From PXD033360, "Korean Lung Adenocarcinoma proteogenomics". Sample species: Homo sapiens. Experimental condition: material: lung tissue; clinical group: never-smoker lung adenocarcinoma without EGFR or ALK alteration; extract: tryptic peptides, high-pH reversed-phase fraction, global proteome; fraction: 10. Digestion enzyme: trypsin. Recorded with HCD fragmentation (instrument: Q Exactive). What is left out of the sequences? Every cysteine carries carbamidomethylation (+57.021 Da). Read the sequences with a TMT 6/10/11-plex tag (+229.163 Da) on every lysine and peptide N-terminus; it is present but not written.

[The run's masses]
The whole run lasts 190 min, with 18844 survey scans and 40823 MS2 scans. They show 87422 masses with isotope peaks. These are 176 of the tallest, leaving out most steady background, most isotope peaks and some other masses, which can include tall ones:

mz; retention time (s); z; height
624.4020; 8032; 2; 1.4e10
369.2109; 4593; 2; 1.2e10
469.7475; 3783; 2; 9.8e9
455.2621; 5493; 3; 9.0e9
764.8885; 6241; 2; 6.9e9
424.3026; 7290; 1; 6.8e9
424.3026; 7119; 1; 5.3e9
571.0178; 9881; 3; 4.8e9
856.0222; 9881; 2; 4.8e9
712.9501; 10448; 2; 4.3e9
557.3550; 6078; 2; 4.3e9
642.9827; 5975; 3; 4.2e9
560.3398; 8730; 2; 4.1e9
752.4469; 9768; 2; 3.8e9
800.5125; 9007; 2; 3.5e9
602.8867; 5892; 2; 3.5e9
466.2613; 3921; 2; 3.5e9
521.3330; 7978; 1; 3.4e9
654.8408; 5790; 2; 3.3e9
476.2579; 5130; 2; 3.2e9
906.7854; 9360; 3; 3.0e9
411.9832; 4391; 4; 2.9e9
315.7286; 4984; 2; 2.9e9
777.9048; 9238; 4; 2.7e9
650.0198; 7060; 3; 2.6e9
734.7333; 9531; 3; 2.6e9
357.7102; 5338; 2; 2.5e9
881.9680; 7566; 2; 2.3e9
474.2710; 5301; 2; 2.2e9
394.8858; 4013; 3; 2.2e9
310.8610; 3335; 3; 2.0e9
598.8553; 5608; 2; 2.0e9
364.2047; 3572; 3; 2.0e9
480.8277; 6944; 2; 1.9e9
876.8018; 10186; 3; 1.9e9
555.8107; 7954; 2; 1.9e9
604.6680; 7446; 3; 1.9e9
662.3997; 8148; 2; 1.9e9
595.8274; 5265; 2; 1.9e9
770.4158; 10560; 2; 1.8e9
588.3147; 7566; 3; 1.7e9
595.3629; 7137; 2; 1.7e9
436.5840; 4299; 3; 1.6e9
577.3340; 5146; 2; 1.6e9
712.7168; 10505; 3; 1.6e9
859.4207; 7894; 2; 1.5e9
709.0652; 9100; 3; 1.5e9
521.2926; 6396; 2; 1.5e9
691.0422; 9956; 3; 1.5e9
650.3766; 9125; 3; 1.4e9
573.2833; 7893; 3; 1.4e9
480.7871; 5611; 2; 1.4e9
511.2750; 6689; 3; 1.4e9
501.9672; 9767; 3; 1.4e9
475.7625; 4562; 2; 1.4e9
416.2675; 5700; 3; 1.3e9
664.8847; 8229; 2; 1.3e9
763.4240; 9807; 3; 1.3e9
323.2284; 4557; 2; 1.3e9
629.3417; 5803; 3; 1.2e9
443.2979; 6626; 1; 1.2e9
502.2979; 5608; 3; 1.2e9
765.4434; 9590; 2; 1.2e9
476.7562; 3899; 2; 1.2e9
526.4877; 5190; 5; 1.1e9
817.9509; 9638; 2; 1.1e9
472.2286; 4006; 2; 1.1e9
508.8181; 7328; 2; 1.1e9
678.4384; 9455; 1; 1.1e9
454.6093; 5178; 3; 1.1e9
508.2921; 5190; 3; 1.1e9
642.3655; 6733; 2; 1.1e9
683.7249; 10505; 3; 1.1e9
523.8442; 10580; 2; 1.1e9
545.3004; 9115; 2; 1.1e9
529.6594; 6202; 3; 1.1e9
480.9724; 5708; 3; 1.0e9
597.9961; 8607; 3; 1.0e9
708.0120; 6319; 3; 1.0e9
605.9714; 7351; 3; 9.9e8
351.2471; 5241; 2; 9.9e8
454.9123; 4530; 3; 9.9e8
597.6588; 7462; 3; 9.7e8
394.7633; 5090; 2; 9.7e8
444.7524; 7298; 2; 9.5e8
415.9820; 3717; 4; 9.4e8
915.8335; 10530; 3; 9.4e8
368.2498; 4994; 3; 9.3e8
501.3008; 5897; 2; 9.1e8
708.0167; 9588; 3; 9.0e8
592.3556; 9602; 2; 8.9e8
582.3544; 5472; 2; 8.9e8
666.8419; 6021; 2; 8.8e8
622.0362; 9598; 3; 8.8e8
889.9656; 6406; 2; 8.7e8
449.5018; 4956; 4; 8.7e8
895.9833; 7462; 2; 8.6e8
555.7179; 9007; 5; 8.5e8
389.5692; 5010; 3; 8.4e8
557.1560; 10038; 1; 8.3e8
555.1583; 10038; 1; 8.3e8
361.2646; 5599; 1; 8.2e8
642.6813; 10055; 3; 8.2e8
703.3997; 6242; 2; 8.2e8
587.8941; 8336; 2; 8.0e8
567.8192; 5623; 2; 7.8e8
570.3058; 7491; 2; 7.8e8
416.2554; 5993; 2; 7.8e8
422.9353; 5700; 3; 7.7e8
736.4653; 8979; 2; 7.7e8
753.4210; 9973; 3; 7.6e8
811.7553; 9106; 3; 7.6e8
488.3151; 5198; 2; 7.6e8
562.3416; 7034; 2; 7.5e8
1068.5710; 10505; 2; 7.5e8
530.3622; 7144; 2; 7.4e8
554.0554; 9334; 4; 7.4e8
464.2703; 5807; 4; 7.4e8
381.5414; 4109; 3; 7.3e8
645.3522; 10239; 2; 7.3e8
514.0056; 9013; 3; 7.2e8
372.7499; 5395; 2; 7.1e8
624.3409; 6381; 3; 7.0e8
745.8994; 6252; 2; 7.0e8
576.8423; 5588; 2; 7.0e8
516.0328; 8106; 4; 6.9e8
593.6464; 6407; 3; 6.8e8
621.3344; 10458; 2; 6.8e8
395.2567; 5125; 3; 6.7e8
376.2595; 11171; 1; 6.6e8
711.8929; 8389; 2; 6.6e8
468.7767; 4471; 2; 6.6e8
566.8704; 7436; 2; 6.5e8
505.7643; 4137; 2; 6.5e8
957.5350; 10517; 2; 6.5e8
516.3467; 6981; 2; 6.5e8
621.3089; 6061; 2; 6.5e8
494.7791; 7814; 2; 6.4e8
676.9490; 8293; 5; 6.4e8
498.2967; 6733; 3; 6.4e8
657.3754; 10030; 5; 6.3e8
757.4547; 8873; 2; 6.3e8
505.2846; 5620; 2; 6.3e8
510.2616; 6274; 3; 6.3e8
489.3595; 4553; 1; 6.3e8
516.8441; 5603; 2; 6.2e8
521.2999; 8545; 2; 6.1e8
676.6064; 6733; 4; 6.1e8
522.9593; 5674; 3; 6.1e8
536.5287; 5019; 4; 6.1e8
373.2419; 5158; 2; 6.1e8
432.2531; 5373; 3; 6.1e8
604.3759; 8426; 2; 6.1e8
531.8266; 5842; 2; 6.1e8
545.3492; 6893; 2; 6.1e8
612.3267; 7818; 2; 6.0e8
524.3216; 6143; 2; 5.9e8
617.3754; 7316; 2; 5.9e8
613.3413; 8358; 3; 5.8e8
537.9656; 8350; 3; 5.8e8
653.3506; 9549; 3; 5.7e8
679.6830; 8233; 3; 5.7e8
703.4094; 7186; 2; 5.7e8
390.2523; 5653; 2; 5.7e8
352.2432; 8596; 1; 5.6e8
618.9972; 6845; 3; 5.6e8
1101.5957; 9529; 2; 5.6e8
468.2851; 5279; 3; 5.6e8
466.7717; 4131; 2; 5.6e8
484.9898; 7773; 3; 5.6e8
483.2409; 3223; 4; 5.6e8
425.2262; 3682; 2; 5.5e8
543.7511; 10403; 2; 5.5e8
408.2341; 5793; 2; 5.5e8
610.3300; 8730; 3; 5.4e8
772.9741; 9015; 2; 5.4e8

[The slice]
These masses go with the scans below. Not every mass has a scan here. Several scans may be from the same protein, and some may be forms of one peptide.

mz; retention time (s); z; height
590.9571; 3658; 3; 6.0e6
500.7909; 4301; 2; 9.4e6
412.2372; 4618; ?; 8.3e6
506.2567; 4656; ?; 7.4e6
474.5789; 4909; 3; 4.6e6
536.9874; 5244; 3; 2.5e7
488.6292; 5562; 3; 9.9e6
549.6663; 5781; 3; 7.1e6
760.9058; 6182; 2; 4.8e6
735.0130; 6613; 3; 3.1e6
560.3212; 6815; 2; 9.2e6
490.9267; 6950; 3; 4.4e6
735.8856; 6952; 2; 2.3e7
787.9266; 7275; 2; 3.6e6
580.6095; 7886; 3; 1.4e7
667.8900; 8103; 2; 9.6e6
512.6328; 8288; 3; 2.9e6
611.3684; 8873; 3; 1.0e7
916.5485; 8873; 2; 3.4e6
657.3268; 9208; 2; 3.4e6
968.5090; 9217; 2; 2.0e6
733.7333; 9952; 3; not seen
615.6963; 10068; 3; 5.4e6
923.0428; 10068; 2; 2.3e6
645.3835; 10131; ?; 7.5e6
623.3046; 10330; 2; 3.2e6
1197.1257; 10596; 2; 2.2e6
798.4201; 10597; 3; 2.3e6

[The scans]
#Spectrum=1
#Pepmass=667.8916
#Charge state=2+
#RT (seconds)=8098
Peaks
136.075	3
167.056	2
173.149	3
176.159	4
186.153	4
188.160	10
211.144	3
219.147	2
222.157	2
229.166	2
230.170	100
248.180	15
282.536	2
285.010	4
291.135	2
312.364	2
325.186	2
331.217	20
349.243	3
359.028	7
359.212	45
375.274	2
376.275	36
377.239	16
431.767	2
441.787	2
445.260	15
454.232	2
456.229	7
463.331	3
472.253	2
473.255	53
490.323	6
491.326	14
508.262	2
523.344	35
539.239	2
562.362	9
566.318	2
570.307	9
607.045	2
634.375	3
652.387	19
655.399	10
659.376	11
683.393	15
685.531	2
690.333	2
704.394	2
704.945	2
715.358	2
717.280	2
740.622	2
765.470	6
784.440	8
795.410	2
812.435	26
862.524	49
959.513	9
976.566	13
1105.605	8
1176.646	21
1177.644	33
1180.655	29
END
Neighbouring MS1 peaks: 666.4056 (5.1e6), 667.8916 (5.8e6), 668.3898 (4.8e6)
Top hit: ENPLQ[+0.9840]FK, very strong
Protein: Ezrin (EZR, P15311) (or a close relative)
Fragment assignments:
376.275 → y1
523.344 → y2
652.387 → y3
765.470 → y4
862.524 → y5
431.767 → y5++
976.566 → y6
359.212 → b1
473.255 → b2
570.307 → b3
683.393 → b4
812.435 → b5
634.375 → y3-H2O
456.229 → b2-NH3
795.410 → b5-NH3
331.217 → a1
445.260 → a2
655.399 → a4
784.440 → a5
659.376 → parent-NH3++
211.144 → PL internal
325.186 → NPL internal
454.232 → NPLQ[+0.9840] internal
230.170 → cleaved tag

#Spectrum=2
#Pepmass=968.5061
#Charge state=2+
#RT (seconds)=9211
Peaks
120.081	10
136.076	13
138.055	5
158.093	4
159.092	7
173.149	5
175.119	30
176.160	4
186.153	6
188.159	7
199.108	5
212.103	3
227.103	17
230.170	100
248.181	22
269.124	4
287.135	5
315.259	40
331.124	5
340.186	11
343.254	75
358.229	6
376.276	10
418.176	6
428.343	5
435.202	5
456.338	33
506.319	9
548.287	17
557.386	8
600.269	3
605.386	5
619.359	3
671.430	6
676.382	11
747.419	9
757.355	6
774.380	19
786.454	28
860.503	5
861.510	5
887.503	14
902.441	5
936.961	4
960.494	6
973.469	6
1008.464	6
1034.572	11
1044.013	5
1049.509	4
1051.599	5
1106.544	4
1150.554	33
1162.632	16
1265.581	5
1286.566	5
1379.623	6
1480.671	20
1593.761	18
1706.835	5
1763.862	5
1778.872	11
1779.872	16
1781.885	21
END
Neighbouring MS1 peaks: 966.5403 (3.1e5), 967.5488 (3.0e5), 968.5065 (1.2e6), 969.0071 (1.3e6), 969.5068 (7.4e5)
Top hit: LITNDTFQPEIMER, very strong
Protein: Erbin (ERBIN, Q96RT1)
Fragment assignments:
175.119 → y1
435.202 → y3
548.287 → y4
774.380 → y6
902.441 → y7
1049.509 → y8
1150.554 → y9
1265.581 → y10
1379.623 → y11
1480.671 → y12
1593.761 → y13
343.254 → b1
456.338 → b2
557.386 → b3
671.430 → b4
786.454 → b5
887.503 → b6
1034.572 → b7
1162.632 → b8
158.093 → y1-NH3
287.135 → y2-NH3
418.176 → y3-NH3
757.355 → y6-NH3
315.259 → a1
428.343 → a2
199.108 → PE-CO internal
227.103 → PE internal
331.124 → TND internal
340.186 → PEI internal
600.269 → PEIME internal
120.081 → Imm-F
230.170 → cleaved tag

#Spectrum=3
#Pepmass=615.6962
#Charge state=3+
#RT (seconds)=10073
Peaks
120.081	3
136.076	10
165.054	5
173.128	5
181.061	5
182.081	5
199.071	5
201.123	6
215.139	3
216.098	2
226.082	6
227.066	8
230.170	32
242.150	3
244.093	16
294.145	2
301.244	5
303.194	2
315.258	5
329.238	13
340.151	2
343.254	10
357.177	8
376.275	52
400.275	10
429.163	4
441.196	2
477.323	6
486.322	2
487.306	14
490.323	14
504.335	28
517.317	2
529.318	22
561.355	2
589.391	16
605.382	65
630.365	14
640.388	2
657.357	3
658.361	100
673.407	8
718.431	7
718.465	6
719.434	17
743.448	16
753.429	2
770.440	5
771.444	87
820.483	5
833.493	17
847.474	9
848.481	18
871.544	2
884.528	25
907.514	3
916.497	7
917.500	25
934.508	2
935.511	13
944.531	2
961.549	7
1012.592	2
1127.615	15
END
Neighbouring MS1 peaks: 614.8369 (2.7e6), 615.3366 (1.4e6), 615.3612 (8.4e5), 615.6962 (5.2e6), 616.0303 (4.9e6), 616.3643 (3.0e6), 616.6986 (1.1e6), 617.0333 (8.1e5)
Top hit: VAEELIQDITQK, very strong
Protein: Ezrin (EZR, P15311)
Fragment assignments:
376.275 → y1
504.335 → y2
605.382 → y3
303.194 → y3++
718.465 → y4
833.493 → y5
961.549 → y6
329.238 → b1
400.275 → b2
529.318 → b3
658.361 → b4
771.444 → b5
884.528 → b6
1012.592 → b7
1127.615 → b8
486.322 → y2-H2O
487.306 → y2-NH3
944.531 → y6-NH3
753.429 → b5-H2O
301.244 → a1
630.365 → a4
743.448 → a5
215.139 → IT internal
216.098 → QD-CO internal
242.150 → IQ internal
244.093 → QD internal
357.177 → IQD internal
230.170 → cleaved tag

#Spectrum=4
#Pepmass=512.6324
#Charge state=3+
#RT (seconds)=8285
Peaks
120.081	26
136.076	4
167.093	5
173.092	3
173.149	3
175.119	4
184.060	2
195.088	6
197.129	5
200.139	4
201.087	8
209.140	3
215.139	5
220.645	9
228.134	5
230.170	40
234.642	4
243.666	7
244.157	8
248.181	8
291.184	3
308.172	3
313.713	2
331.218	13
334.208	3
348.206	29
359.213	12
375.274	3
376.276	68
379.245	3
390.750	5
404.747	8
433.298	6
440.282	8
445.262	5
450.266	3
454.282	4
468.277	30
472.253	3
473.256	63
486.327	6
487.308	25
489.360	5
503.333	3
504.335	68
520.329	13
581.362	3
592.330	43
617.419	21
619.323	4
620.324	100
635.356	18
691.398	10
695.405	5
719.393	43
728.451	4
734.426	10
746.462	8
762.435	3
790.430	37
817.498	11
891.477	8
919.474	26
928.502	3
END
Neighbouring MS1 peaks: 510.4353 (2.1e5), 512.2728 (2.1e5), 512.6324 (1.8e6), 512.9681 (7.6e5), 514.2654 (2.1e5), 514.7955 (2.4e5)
Top hit: ENFVAEIQK, very strong
Protein: Histidine--tRNA ligase, mitochondrial (HARS2, P49590)
Fragment assignments:
376.276 → y1
504.335 → y2
617.419 → y3
746.462 → y4
817.498 → y5
359.213 → b1
473.256 → b2
620.324 → b3
719.393 → b4
790.430 → b5
919.474 → b6
486.327 → y2-H2O
487.308 → y2-NH3
244.157 → y2-NH3++
728.451 → y4-H2O
331.218 → a1
445.262 → a2
592.330 → a3
691.398 → a4
762.435 → a5
891.477 → a6
173.092 → AE-CO internal
201.087 → AE internal
120.081 → Imm-F
230.170 → cleaved tag

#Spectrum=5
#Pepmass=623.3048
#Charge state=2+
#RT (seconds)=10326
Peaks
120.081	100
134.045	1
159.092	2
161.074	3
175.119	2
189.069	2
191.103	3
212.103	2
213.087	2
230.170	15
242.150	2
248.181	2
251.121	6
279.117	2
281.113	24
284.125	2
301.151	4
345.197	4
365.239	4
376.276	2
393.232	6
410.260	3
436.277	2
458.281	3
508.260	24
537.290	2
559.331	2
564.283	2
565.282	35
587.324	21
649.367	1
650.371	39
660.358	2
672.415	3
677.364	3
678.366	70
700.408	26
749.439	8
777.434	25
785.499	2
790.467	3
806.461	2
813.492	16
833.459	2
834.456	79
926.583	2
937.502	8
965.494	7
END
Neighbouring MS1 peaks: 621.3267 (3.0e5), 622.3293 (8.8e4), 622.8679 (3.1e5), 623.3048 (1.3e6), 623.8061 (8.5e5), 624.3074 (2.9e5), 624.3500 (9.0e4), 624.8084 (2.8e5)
Top hit: YDGLVGMFD, very strong
Protein: Histidine--tRNA ligase, mitochondrial (HARS2, P49590) (or a close relative)
Fragment assignments:
134.045 → y1
281.113 → y2
393.232 → b1
508.260 → b2
565.282 → b3
678.366 → b4
777.434 → b5
834.456 → b6
965.494 → b7
660.358 → b4-H2O
365.239 → a1
537.290 → a3
650.371 → a4
749.439 → a5
806.461 → a6
937.502 → a7
161.074 → GM-CO internal
189.069 → GM internal
251.121 → MF-CO internal
279.117 → MF internal
120.081 → Imm-F
230.170 → cleaved tag

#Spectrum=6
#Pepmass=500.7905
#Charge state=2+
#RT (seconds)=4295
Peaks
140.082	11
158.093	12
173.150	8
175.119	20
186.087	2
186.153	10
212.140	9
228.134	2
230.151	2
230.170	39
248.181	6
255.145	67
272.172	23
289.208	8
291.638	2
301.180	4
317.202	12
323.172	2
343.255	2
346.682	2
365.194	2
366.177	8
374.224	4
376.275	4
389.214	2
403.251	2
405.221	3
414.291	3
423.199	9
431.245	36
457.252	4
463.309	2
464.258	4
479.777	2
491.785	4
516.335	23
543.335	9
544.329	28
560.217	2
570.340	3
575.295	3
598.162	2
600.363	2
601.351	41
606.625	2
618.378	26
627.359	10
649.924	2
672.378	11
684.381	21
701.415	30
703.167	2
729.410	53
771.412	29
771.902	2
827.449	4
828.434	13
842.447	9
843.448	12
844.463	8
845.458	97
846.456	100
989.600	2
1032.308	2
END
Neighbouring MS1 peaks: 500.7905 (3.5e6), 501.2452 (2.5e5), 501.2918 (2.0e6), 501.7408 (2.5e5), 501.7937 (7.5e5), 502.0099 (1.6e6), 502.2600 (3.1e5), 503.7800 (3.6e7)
Top hit: SGGLGQPR, very strong
Protein: Ciliary rootlet coiled-coil protein 2 (CROCC2, H7BZ55)
Fragment assignments:
175.119 → y1
272.172 → y2
457.252 → y4
570.340 → y5
627.359 → y6
684.381 → y7
317.202 → b1
374.224 → b2
431.245 → b3
544.329 → b4
601.351 → b5
729.410 → b6
158.093 → y1-NH3
255.145 → y2-NH3
289.208 → a1
403.251 → a3
516.335 → a4
701.415 → a6
491.785 → parent-H2O++
228.134 → GGL internal
230.170 → cleaved tag

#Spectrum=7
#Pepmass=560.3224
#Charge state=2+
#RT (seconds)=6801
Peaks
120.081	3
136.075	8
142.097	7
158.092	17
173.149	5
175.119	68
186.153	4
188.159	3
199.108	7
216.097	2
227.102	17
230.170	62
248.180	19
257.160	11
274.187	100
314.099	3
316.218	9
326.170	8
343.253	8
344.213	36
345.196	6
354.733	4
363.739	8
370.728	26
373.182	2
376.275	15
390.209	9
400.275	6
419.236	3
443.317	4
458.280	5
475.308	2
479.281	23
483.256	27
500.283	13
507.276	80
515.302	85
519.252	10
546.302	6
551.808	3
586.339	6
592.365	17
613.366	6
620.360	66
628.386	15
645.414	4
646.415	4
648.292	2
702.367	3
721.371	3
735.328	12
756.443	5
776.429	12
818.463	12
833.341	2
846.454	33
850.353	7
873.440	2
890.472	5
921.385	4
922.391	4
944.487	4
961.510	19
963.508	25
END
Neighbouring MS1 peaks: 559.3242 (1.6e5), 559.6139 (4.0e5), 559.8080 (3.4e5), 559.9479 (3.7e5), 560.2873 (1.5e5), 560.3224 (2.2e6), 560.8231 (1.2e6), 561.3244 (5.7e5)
Top hit: NYIPEVR, strong
Protein: Dynactin subunit 4 (DCTN4, Q9UJW0)
Fragment assignments:
175.119 → y1
274.187 → y2
500.283 → y4
613.366 → y5
776.429 → y6
344.213 → b1
507.276 → b2
620.360 → b3
846.454 → b5
158.092 → y1-NH3
257.160 → y2-NH3
483.256 → y4-NH3
316.218 → a1
479.281 → a2
592.365 → a3
818.463 → a5
551.808 → parent-NH3++
199.108 → PE-CO internal
227.102 → PE internal
326.170 → PEV internal
136.075 → Imm-Y
230.170 → cleaved tag

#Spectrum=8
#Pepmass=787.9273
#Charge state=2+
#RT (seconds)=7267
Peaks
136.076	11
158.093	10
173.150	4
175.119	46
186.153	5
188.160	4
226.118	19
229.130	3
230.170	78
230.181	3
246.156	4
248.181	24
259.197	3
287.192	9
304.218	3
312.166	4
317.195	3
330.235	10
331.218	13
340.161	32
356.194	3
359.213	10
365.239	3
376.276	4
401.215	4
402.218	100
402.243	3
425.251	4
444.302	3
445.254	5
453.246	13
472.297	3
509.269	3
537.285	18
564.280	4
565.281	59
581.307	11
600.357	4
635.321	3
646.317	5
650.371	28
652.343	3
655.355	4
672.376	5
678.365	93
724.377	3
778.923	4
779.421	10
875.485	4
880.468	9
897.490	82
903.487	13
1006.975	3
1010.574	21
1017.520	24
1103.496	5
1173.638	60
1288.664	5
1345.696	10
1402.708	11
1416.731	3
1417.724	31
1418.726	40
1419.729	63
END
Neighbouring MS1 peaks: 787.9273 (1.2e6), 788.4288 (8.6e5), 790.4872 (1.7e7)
Top hit: GDYLPQNIQAAR, very strong
Protein: Protein sel-1 homolog 1 (SEL1L, Q9UBV2)
Fragment assignments:
175.119 → y1
246.156 → y2
317.195 → y3
445.254 → y4
672.376 → y6
897.490 → y8
1010.574 → y9
1173.638 → y10
1288.664 → y11
287.192 → b1
402.218 → b2
565.281 → b3
678.365 → b4
1017.520 → b7
158.093 → y1-NH3
229.130 → y2-NH3
655.355 → y6-NH3
880.468 → y8-NH3
259.197 → a1
537.285 → a3
650.371 → a4
778.923 → parent-H2O++
779.421 → parent-NH3++
226.118 → PQ internal
340.161 → PQN internal
356.194 → QNI internal
453.246 → LPQN internal
581.307 → PQNIQ internal
652.343 → PQNIQA internal
136.076 → Imm-Y
230.170 → cleaved tag

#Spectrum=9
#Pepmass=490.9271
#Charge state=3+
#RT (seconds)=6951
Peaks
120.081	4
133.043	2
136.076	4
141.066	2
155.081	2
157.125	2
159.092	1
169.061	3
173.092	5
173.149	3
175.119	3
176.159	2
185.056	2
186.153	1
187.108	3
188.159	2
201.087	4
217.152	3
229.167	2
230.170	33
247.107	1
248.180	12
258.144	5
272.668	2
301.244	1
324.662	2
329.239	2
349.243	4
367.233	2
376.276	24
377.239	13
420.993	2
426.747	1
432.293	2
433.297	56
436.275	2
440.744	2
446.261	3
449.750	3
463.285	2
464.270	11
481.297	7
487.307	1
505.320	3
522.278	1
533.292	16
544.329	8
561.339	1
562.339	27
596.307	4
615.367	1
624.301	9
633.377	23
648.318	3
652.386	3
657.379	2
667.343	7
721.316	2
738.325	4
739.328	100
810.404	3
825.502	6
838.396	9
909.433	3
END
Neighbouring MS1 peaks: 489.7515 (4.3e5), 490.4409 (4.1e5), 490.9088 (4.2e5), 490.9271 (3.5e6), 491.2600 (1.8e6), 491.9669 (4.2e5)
Top hit: FSCDVAEGK, very strong
Protein: Glycogen debranching enzyme (AGL, P35573)
Fragment assignments:
376.276 → y1
433.297 → y2
217.152 → y2++
562.339 → y3
633.377 → y4
377.239 → b1
464.270 → b2
624.301 → b3
739.328 → b4
838.396 → b5
909.433 → b6
544.329 → y3-H2O
272.668 → y3-H2O++
615.367 → y4-H2O
446.261 → b2-H2O
721.316 → b4-H2O
349.243 → a1
436.275 → a2
596.307 → a3
810.404 → a5
173.092 → AE-CO internal
201.087 → AE internal
120.081 → Imm-F
133.043 → Imm-C(cam)
230.170 → cleaved tag

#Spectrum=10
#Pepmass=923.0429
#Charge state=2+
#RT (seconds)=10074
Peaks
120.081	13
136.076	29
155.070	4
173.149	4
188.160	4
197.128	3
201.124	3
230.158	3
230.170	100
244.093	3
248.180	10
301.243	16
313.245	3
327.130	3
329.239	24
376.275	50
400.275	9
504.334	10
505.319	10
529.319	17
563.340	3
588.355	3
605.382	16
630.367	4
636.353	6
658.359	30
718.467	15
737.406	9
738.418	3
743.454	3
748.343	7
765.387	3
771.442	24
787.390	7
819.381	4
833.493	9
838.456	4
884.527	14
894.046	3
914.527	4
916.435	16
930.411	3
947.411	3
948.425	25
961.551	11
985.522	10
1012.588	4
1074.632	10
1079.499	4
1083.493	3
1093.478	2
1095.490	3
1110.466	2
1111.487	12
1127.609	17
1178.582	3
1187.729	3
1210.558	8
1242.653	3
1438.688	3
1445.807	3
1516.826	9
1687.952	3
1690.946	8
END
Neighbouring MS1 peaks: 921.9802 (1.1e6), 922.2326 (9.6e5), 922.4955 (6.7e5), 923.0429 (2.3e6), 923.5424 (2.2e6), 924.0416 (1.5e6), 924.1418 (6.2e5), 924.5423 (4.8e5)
Same neutral mass as scan 3, at another charge and at about the same time. The peaks in common include that scan's b7, b8, y1, y2, y3, y4, y5 and y6.
Top hit: VAEELIQDITQK, very strong
Protein: Ezrin (EZR, P15311)
Fragment assignments:
376.275 → y1
504.334 → y2
605.382 → y3
718.467 → y4
833.493 → y5
961.551 → y6
1074.632 → y7
1187.729 → y8
1445.807 → y10
329.239 → b1
400.275 → b2
529.319 → b3
658.359 → b4
771.442 → b5
884.527 → b6
1012.588 → b7
1127.609 → b8
588.355 → y3-NH3
301.243 → a1
630.367 → a4
743.454 → a5
914.527 → parent-NH3++
244.093 → QD internal
230.170 → cleaved tag

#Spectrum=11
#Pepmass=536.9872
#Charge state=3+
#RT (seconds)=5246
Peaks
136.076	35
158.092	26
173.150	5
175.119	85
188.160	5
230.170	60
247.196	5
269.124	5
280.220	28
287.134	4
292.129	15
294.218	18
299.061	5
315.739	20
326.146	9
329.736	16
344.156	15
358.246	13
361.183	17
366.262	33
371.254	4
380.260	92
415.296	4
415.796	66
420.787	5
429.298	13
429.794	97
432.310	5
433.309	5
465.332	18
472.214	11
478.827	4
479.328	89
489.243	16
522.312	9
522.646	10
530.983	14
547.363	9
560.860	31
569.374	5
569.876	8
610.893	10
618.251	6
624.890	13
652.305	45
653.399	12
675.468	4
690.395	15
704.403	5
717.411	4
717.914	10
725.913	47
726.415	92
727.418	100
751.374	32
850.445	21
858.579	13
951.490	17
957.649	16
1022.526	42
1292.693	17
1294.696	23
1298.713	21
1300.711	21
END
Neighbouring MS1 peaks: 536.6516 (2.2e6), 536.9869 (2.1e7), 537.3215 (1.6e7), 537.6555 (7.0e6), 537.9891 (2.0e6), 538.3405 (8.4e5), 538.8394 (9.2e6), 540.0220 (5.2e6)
Top hit: KATVVYQGER, very strong
Protein: Beta-2-glycoprotein 1 (APOH, P02749)
Fragment assignments:
175.119 → y1
361.183 → y3
489.243 → y4
652.305 → y5
751.374 → y6
850.445 → y7
951.490 → y8
1022.526 → y9
294.218 → b1++
329.736 → b2++
380.260 → b3++
858.579 → b4
429.794 → b4++
957.649 → b5
479.328 → b5++
560.860 → b6++
624.890 → b7++
653.399 → b8++
717.914 → b9++
158.092 → y1-NH3
287.134 → y2-NH3
344.156 → y3-NH3
472.214 → y4-NH3
371.254 → b3-H2O++
420.787 → b4-H2O++
530.983 → parent-H2O+++
292.129 → YQ internal
136.076 → Imm-Y
230.170 → cleaved tag

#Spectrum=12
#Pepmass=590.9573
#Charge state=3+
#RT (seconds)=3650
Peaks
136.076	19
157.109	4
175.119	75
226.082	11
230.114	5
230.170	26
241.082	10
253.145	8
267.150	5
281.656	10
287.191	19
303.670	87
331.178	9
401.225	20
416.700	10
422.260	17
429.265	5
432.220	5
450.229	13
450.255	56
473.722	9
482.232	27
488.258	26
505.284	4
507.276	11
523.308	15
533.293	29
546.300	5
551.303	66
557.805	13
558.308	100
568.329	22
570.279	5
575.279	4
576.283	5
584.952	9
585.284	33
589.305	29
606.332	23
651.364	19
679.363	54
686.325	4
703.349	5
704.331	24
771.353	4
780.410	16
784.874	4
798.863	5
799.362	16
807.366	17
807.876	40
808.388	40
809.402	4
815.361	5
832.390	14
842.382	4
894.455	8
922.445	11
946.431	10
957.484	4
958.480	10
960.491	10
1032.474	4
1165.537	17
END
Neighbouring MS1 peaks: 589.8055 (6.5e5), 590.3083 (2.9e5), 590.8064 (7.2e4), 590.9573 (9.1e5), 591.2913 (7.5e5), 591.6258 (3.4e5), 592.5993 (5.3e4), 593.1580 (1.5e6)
Top hit: GYTQENQDTSSRR, very strong
Protein: E3 ubiquitin-protein ligase TRIM38 (TRIM38, O00635)
Fragment assignments:
175.119 → y1
505.284 → y4
253.145 → y4++
606.332 → y5
303.670 → y5++
482.232 → y8++
287.191 → b1
450.255 → b2
551.303 → b3
679.363 → b4
922.445 → b6
1165.537 → b8
157.109 → y1-H2O
401.225 → y3-NH3
488.258 → y4-NH3
589.305 → y5-NH3
703.349 → y6-H2O
704.331 → y6-NH3
832.390 → y7-NH3
416.700 → y7-NH3++
946.431 → y8-NH3
473.722 → y8-NH3++
533.293 → b3-H2O
422.260 → a2
523.308 → a3
651.364 → a4
894.455 → a6
584.952 → parent-H2O+++
585.284 → parent-NH3+++
230.114 → TQ internal
432.220 → TSSR internal
136.076 → Imm-Y
230.170 → cleaved tag

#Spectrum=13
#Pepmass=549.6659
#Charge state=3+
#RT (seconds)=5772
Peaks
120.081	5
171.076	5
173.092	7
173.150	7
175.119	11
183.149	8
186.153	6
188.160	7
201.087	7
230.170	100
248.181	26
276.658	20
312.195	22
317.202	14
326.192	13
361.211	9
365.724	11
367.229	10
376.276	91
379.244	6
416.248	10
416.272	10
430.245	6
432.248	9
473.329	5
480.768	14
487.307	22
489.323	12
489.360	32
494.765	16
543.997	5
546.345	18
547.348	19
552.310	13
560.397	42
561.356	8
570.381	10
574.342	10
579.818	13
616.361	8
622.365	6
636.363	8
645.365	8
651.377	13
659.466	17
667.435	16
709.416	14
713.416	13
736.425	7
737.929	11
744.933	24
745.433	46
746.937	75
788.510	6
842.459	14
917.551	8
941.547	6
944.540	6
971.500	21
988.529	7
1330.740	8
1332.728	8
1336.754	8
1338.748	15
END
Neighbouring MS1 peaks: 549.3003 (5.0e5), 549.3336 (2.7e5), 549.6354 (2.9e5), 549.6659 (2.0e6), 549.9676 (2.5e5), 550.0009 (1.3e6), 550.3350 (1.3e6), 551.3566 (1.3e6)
Top hit: SVASREEVAIK, very strong
Protein: Histidine--tRNA ligase, mitochondrial (HARS2, P49590)
Fragment assignments:
376.276 → y1
489.360 → y2
560.397 → y3
659.466 → y4
788.510 → y5
917.551 → y6
616.361 → y9++
317.202 → b1
416.272 → b2
487.307 → b3
574.342 → b4
365.724 → b5++
430.245 → b6++
988.529 → b7
494.765 → b7++
579.818 → b9++
636.363 → b10++
713.416 → b5-NH3
842.459 → b6-NH3
971.500 → b7-NH3
546.345 → a4
230.170 → cleaved tag

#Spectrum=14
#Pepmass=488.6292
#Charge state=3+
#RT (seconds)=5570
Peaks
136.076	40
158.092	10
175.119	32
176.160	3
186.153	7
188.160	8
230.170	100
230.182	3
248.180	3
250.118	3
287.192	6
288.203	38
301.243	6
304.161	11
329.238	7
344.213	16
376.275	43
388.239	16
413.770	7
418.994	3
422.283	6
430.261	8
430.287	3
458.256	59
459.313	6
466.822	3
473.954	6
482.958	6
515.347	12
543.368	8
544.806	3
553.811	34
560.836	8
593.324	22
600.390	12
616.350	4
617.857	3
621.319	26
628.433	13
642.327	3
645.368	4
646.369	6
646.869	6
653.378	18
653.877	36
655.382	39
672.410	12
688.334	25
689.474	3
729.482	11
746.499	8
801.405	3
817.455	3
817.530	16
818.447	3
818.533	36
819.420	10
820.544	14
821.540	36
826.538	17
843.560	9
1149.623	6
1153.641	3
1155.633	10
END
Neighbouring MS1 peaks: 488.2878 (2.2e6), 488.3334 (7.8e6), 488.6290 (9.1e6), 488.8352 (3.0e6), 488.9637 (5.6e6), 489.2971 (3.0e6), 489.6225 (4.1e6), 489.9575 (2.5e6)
Top hit: NNYPTIRK, very strong
Protein: Vacuolar protein sorting-associated protein 33A (VPS33A, Q96AX1)
Fragment assignments:
376.275 → y1
843.560 → y5
422.283 → y5++
560.836 → y7++
344.213 → b1
458.256 → b2
621.319 → b3
819.420 → b5
544.806 → b7++
515.347 → y2-NH3
628.433 → y3-NH3
729.482 → y4-NH3
826.538 → y5-NH3
413.770 → y5-NH3++
801.405 → b5-H2O
430.261 → a2
593.324 → a3
482.958 → parent-NH3+++
136.076 → Imm-Y
230.170 → cleaved tag

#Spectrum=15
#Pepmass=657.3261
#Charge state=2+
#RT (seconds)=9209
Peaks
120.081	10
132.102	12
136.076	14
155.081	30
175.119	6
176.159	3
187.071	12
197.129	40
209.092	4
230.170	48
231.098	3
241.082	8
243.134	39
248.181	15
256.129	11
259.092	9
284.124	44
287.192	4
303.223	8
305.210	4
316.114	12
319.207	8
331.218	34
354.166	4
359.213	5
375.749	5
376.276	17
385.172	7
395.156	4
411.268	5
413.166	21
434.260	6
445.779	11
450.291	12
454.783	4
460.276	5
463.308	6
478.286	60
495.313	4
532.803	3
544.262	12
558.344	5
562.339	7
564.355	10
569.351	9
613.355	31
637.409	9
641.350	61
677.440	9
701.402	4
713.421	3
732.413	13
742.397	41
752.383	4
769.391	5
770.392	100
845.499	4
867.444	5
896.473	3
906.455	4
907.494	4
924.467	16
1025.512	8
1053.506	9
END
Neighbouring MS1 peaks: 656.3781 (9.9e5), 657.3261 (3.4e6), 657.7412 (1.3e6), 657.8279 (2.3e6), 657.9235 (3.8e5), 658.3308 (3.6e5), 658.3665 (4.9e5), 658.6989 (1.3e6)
Top hit: TFYEPGEEI, very strong
Protein: Beta-2-glycoprotein 1 (APOH, P02749)
Fragment assignments:
132.102 → y1
544.262 → y5
331.218 → b1
478.286 → b2
641.350 → b3
770.392 → b4
867.444 → b5
924.467 → b6
1053.506 → b7
243.134 → y2-H2O
460.276 → b2-H2O
752.383 → b4-H2O
906.455 → b6-H2O
303.223 → a1
450.291 → a2
613.355 → a3
742.397 → a4
896.473 → a6
1025.512 → a7
155.081 → PG internal
187.071 → GE internal
231.098 → EE-CO internal
241.082 → EE-H2O internal
259.092 → EE internal
284.124 → EPG internal
316.114 → GEE internal
413.166 → EPGE internal
120.081 → Imm-F
136.076 → Imm-Y
230.170 → cleaved tag

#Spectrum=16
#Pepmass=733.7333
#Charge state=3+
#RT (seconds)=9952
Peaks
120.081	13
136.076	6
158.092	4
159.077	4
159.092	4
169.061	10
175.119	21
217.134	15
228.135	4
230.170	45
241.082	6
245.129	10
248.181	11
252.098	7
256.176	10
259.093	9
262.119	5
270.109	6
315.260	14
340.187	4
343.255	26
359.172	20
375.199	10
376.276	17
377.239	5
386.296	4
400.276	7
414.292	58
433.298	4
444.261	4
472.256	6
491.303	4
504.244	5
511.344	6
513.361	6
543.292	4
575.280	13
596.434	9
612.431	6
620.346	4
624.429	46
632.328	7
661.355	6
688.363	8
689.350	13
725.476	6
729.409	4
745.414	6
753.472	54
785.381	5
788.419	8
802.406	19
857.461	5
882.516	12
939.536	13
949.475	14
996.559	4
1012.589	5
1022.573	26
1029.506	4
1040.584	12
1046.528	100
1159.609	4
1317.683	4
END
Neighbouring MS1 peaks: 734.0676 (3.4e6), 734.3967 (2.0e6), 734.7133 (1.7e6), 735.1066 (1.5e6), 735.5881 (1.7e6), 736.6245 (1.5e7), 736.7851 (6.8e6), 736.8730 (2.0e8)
Top hit: IAPLEEGTLPFNLAEAQ[+0.9840]R, very strong
Protein: Electrogenic aspartate/glutamate antiporter SLC25A13, mitochondrial (SLC25A13, Q9UJS0)
Fragment assignments:
175.119 → y1
375.199 → y3
504.244 → y4
575.280 → y5
688.363 → y6
802.406 → y7
949.475 → y8
1046.528 → y9
1159.609 → y10
1317.683 → y12
343.255 → b1
414.292 → b2
511.344 → b3
624.429 → b4
753.472 → b5
882.516 → b6
939.536 → b7
1040.584 → b8
158.092 → y1-NH3
785.381 → y7-NH3
1029.506 → y9-NH3
1022.573 → b8-H2O
315.260 → a1
386.296 → a2
596.434 → a4
725.476 → a5
1012.589 → a8
159.077 → GT internal
217.134 → PF-CO internal
228.135 → NL internal
241.082 → EE-H2O internal
245.129 → PF internal
259.093 → EE internal
262.119 → FN internal
340.187 → PLE internal
359.172 → PFN internal
472.256 → LPFN internal
543.292 → PFNLA internal
120.081 → Imm-F
230.170 → cleaved tag

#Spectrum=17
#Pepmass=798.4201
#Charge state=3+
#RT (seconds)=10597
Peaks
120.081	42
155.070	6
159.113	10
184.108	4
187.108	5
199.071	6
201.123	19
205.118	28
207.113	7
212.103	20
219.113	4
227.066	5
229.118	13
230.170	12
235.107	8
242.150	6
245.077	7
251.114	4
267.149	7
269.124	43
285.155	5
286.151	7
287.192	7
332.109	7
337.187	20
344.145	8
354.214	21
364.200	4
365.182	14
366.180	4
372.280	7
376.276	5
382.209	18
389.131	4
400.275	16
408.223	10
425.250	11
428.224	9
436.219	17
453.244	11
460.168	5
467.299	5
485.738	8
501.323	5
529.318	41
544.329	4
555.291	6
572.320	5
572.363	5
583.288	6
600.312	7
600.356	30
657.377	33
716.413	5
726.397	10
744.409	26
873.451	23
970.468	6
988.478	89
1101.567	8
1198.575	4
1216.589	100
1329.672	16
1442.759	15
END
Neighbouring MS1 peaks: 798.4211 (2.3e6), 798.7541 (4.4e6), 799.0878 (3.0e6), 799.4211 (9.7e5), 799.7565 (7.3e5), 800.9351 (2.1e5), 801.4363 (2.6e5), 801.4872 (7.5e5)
Top hit: GIEAGSEDIDILPNGLAFFSV, very strong
Protein: Serum paraoxonase/arylesterase 2 (PON2, Q15165)
Fragment assignments:
205.118 → y2
287.192 → b1
400.275 → b2
529.318 → b3
600.356 → b4
657.377 → b5
744.409 → b6
873.451 → b7
988.478 → b8
1101.567 → b9
1216.589 → b10
1329.672 → b11
1442.759 → b12
187.108 → y2-H2O
726.397 → b6-H2O
970.468 → b8-H2O
1198.575 → b10-H2O
372.280 → a2
501.323 → a3
572.363 → a4
716.413 → a6
184.108 → PN-CO internal
201.123 → DI-CO internal
207.113 → FS-CO internal
212.103 → PN internal
219.113 → AF internal
227.066 → ED-H2O internal
229.118 → DI internal
235.107 → FS internal
242.150 → GLA internal
245.077 → ED internal
269.124 → PNG internal
285.155 → NGL internal
332.109 → SED internal
344.145 → DID internal
366.180 → AFF internal
382.209 → LPNG internal
389.131 → GSED internal
453.244 → PNGLA internal
600.312 → PNGLAF internal
120.081 → Imm-F
230.170 → cleaved tag

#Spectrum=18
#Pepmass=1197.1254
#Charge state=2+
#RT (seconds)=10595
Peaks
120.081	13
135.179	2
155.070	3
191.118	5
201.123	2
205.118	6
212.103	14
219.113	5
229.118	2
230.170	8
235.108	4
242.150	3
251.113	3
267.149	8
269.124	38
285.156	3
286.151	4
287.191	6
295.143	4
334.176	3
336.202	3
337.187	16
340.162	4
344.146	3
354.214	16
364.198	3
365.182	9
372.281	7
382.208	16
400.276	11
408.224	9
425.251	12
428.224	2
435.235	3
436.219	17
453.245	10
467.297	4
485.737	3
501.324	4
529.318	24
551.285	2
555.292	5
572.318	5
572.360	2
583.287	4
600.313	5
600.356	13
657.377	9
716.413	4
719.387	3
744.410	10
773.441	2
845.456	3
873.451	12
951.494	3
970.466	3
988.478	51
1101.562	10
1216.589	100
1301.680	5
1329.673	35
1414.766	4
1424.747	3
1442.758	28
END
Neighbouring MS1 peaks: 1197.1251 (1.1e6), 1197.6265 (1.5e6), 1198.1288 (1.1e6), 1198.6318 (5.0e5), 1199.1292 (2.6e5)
The same neutral mass as scan 17, at another charge and at about the same time. The peaks in common include that scan's b6, b7, b8, b9, b10, b11, b12 and y2.
Top hit: GIEAGSEDIDILPNGLAFFSV, very strong
Protein: Serum paraoxonase/arylesterase 2 (PON2, Q15165)
Fragment assignments:
205.118 → y2
951.494 → y9
287.191 → b1
400.276 → b2
529.318 → b3
600.356 → b4
657.377 → b5
744.410 → b6
873.451 → b7
988.478 → b8
1101.562 → b9
1216.589 → b10
1329.673 → b11
1442.758 → b12
334.176 → y3-H2O
970.466 → b8-H2O
1424.747 → b12-H2O
372.281 → a2
501.324 → a3
572.360 → a4
716.413 → a6
845.456 → a7
1301.680 → a11
1414.766 → a12
191.118 → AF-CO internal
201.123 → DI-CO internal
212.103 → PN internal
219.113 → AF internal
229.118 → DI internal
235.108 → FS internal
242.150 → GLA internal
267.149 → FF-CO internal
269.124 → PNG internal
285.156 → NGL internal
295.143 → FF internal
344.146 → DID internal
382.208 → LPNG internal
453.245 → PNGLA internal
600.313 → PNGLAF internal
120.081 → Imm-F
230.170 → cleaved tag

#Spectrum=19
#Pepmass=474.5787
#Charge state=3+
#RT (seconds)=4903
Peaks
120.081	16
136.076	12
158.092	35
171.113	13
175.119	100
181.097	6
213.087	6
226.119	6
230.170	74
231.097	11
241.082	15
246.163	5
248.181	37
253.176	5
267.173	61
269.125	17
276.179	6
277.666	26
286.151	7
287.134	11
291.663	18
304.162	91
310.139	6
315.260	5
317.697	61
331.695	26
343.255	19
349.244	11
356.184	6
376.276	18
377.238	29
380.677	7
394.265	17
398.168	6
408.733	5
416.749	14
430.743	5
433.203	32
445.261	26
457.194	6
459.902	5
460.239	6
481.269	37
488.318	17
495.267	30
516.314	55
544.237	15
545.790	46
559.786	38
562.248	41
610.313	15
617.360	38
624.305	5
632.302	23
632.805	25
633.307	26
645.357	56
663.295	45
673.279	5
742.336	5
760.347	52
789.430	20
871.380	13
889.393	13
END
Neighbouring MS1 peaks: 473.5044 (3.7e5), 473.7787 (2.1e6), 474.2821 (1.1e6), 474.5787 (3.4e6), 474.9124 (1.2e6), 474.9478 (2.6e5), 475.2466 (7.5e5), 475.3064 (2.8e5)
Top hit: FREPTEEER, very strong
Protein: Eukaryotic translation initiation factor 4H (EIF4H, Q15056)
Fragment assignments:
175.119 → y1
304.162 → y2
433.203 → y3
562.248 → y4
663.295 → y5
760.347 → y6
380.677 → y6++
889.393 → y7
377.238 → b1
267.173 → b2++
331.695 → b3++
430.743 → b5++
495.267 → b6++
559.786 → b7++
624.305 → b8++
158.092 → y1-NH3
286.151 → y2-H2O
287.134 → y2-NH3
544.237 → y4-H2O
742.336 → y6-H2O
871.380 → y7-H2O
516.314 → b2-NH3
645.357 → b3-NH3
349.244 → a1
213.087 → TE-H2O internal
231.097 → TE internal
457.194 → EPTE internal
120.081 → Imm-F
230.170 → cleaved tag

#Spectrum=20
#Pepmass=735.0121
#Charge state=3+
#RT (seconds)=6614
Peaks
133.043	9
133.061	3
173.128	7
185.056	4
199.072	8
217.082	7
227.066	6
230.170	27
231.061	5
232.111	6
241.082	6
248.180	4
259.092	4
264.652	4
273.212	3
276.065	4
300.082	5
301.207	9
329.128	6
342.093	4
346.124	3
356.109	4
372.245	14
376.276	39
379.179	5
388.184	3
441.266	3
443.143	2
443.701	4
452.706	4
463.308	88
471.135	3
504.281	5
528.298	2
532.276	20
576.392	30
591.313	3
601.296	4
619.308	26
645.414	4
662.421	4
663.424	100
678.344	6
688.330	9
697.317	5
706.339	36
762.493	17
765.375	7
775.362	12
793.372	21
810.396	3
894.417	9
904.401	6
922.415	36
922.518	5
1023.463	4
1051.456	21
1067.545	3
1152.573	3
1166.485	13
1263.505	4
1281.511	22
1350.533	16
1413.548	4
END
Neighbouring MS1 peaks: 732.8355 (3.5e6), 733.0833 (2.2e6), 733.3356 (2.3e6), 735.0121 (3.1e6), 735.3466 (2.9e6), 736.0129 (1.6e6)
Top hit: AACSSSEEDDCVSLSK, very strong
Protein: Mitochondrial fission regulator 1-like (MTFR1L, Q9H019)
Fragment assignments:
376.276 → y1
463.308 → y2
576.392 → y3
663.424 → y4
762.493 → y5
922.518 → y6
1152.573 → y8
301.207 → b1
372.245 → b2
532.276 → b3
619.308 → b4
706.339 → b5
793.372 → b6
922.415 → b7
1051.456 → b8
1166.485 → b9
1281.511 → b10
645.414 → y4-H2O
697.317 → y10-NH3++
601.296 → b4-H2O
688.330 → b5-H2O
775.362 → b6-H2O
904.401 → b7-H2O
1263.505 → b10-H2O
273.212 → a1
504.281 → a3
591.313 → a4
678.344 → a5
765.375 → a6
894.417 → a7
1023.463 → a8
199.072 → SE-H2O internal
217.082 → SE internal
231.061 → DD internal
241.082 → EE-H2O internal
259.092 → EE internal
276.065 → DC internal
346.124 → SEE internal
133.043 → Imm-C(cam)
230.170 → cleaved tag

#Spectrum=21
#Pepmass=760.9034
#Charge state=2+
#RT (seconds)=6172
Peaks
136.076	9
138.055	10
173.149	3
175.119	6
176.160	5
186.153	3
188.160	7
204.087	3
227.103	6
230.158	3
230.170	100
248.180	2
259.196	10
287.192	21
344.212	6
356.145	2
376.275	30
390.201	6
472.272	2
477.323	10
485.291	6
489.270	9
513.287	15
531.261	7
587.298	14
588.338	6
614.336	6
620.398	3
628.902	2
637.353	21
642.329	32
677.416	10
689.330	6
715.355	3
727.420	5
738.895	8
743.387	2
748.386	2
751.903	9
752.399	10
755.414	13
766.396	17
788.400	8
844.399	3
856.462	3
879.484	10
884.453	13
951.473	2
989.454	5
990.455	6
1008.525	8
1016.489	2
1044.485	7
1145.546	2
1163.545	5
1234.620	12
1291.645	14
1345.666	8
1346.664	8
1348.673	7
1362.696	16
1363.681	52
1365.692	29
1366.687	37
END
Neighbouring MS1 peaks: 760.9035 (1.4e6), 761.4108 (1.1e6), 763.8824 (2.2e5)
Top hit: GPEEIECTK, very strong
Protein: Beta-2-glycoprotein 1 (APOH, P02749)
Fragment assignments:
376.275 → y1
477.323 → y2
637.353 → y3
766.396 → y4
879.484 → y5
1008.525 → y6
1234.620 → y8
287.192 → b1
513.287 → b3
642.329 → b4
755.414 → b5
884.453 → b6
1044.485 → b7
748.386 → y4-H2O
259.196 → a1
485.291 → a3
614.336 → a4
727.420 → a5
856.462 → a6
1016.489 → a7
751.903 → parent-H2O++
752.399 → parent-NH3++
356.145 → PEE internal
230.170 → cleaved tag

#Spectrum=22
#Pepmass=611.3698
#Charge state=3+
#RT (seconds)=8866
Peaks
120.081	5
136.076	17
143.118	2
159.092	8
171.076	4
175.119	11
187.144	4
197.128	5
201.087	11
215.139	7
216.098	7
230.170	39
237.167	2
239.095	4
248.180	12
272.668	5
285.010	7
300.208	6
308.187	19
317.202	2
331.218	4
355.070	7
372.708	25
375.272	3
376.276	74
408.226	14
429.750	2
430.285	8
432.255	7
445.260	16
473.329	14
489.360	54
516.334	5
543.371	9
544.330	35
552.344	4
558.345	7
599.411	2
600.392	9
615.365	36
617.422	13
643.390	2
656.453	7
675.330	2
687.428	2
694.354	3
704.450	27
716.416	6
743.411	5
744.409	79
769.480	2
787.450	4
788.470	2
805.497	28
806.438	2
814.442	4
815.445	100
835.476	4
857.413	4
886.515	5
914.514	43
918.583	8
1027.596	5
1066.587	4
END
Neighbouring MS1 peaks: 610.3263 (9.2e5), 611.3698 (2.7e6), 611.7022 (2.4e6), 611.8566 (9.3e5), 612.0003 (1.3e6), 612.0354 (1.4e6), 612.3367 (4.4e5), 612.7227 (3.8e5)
Top hit: SQVAEAVLTSQLK, very strong
Protein: Histidine--tRNA ligase, mitochondrial (HARS2, P49590)
Fragment assignments:
376.276 → y1
489.360 → y2
617.422 → y3
704.450 → y4
805.497 → y5
918.583 → y6
317.202 → b1
445.260 → b2
544.330 → b3
615.365 → b4
744.409 → b5
815.445 → b6
914.514 → b7
1027.596 → b8
599.411 → y3-H2O
600.392 → y3-NH3
687.428 → y4-NH3
788.470 → y5-NH3
516.334 → a3
716.416 → a5
787.450 → a6
886.515 → a7
187.144 → LT-CO internal
197.128 → LT-H2O internal
201.087 → AE internal
215.139 → LT internal
216.098 → SQ internal
230.170 → cleaved tag

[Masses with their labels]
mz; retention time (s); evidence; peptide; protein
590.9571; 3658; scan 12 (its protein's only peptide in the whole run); GYTQENQDTSSRR; TRIM38 (rests on one peptide)
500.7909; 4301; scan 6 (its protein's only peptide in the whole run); SGGLGQPR; CROCC2 (rests on one peptide)
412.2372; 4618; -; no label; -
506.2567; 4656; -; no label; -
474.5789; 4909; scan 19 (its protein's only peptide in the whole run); FREPTEEER; EIF4H (rests on one peptide)
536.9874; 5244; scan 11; KATVVYQGER; APOH
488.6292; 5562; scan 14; NNYPTIRK; VPS33A
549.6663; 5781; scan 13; SVASREEVAIK; HARS2
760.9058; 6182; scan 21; GPEEIECTK; APOH
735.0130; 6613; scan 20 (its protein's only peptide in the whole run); AACSSSEEDDCVSLSK; MTFR1L (rests on one peptide)
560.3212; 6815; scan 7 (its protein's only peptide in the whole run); NYIPEVR; DCTN4 (rests on one peptide)
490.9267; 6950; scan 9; FSCDVAEGK; AGL
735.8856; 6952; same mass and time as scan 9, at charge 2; FSCDVAEGK; AGL
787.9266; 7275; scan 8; GDYLPQNIQAAR; SEL1L
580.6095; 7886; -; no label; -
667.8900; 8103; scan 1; ENPLQ[+0.9840]FK; EZR (or a close relative)
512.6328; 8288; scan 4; ENFVAEIQK; HARS2
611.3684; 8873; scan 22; SQVAEAVLTSQLK; HARS2
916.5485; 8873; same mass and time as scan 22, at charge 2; SQVAEAVLTSQLK; HARS2
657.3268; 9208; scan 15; TFYEPGEEI; APOH
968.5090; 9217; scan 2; LITNDTFQPEIMER; ERBIN
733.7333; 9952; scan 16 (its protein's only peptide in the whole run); IAPLEEGTLPFNLAEAQ[+0.9840]R; SLC25A13 (rests on one peptide)
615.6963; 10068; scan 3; VAEELIQDITQK; EZR
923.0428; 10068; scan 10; VAEELIQDITQK; EZR
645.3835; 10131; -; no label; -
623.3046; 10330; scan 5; YDGLVGMFD; HARS2 (or a close relative)
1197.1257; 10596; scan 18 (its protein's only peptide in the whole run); GIEAGSEDIDILPNGLAFFSV; PON2 (rests on one peptide)
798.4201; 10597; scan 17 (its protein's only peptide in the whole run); GIEAGSEDIDILPNGLAFFSV; PON2 (rests on one peptide)

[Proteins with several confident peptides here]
- Scans 1, 3 and 10: 2 peptides of Ezrin (EZR, P15311). These scans cover residues 73-79 and 89-100 of its 586 residues. 1 of the peptides could also come from a close relative.
- Scans 4, 5, 13 and 22: 4 peptides of Histidine--tRNA ligase, mitochondrial (HARS2, P49590). These scans cover residues 35-47, 364-372, 481-491 and 493-501 of its 506 residues. 1 of the peptides could also come from a close relative.
- Scans 11, 15 and 21: 3 peptides of Beta-2-glycoprotein 1 (APOH, P02749). These scans cover residues 39-47, 242-250 and 270-279 of its 345 residues.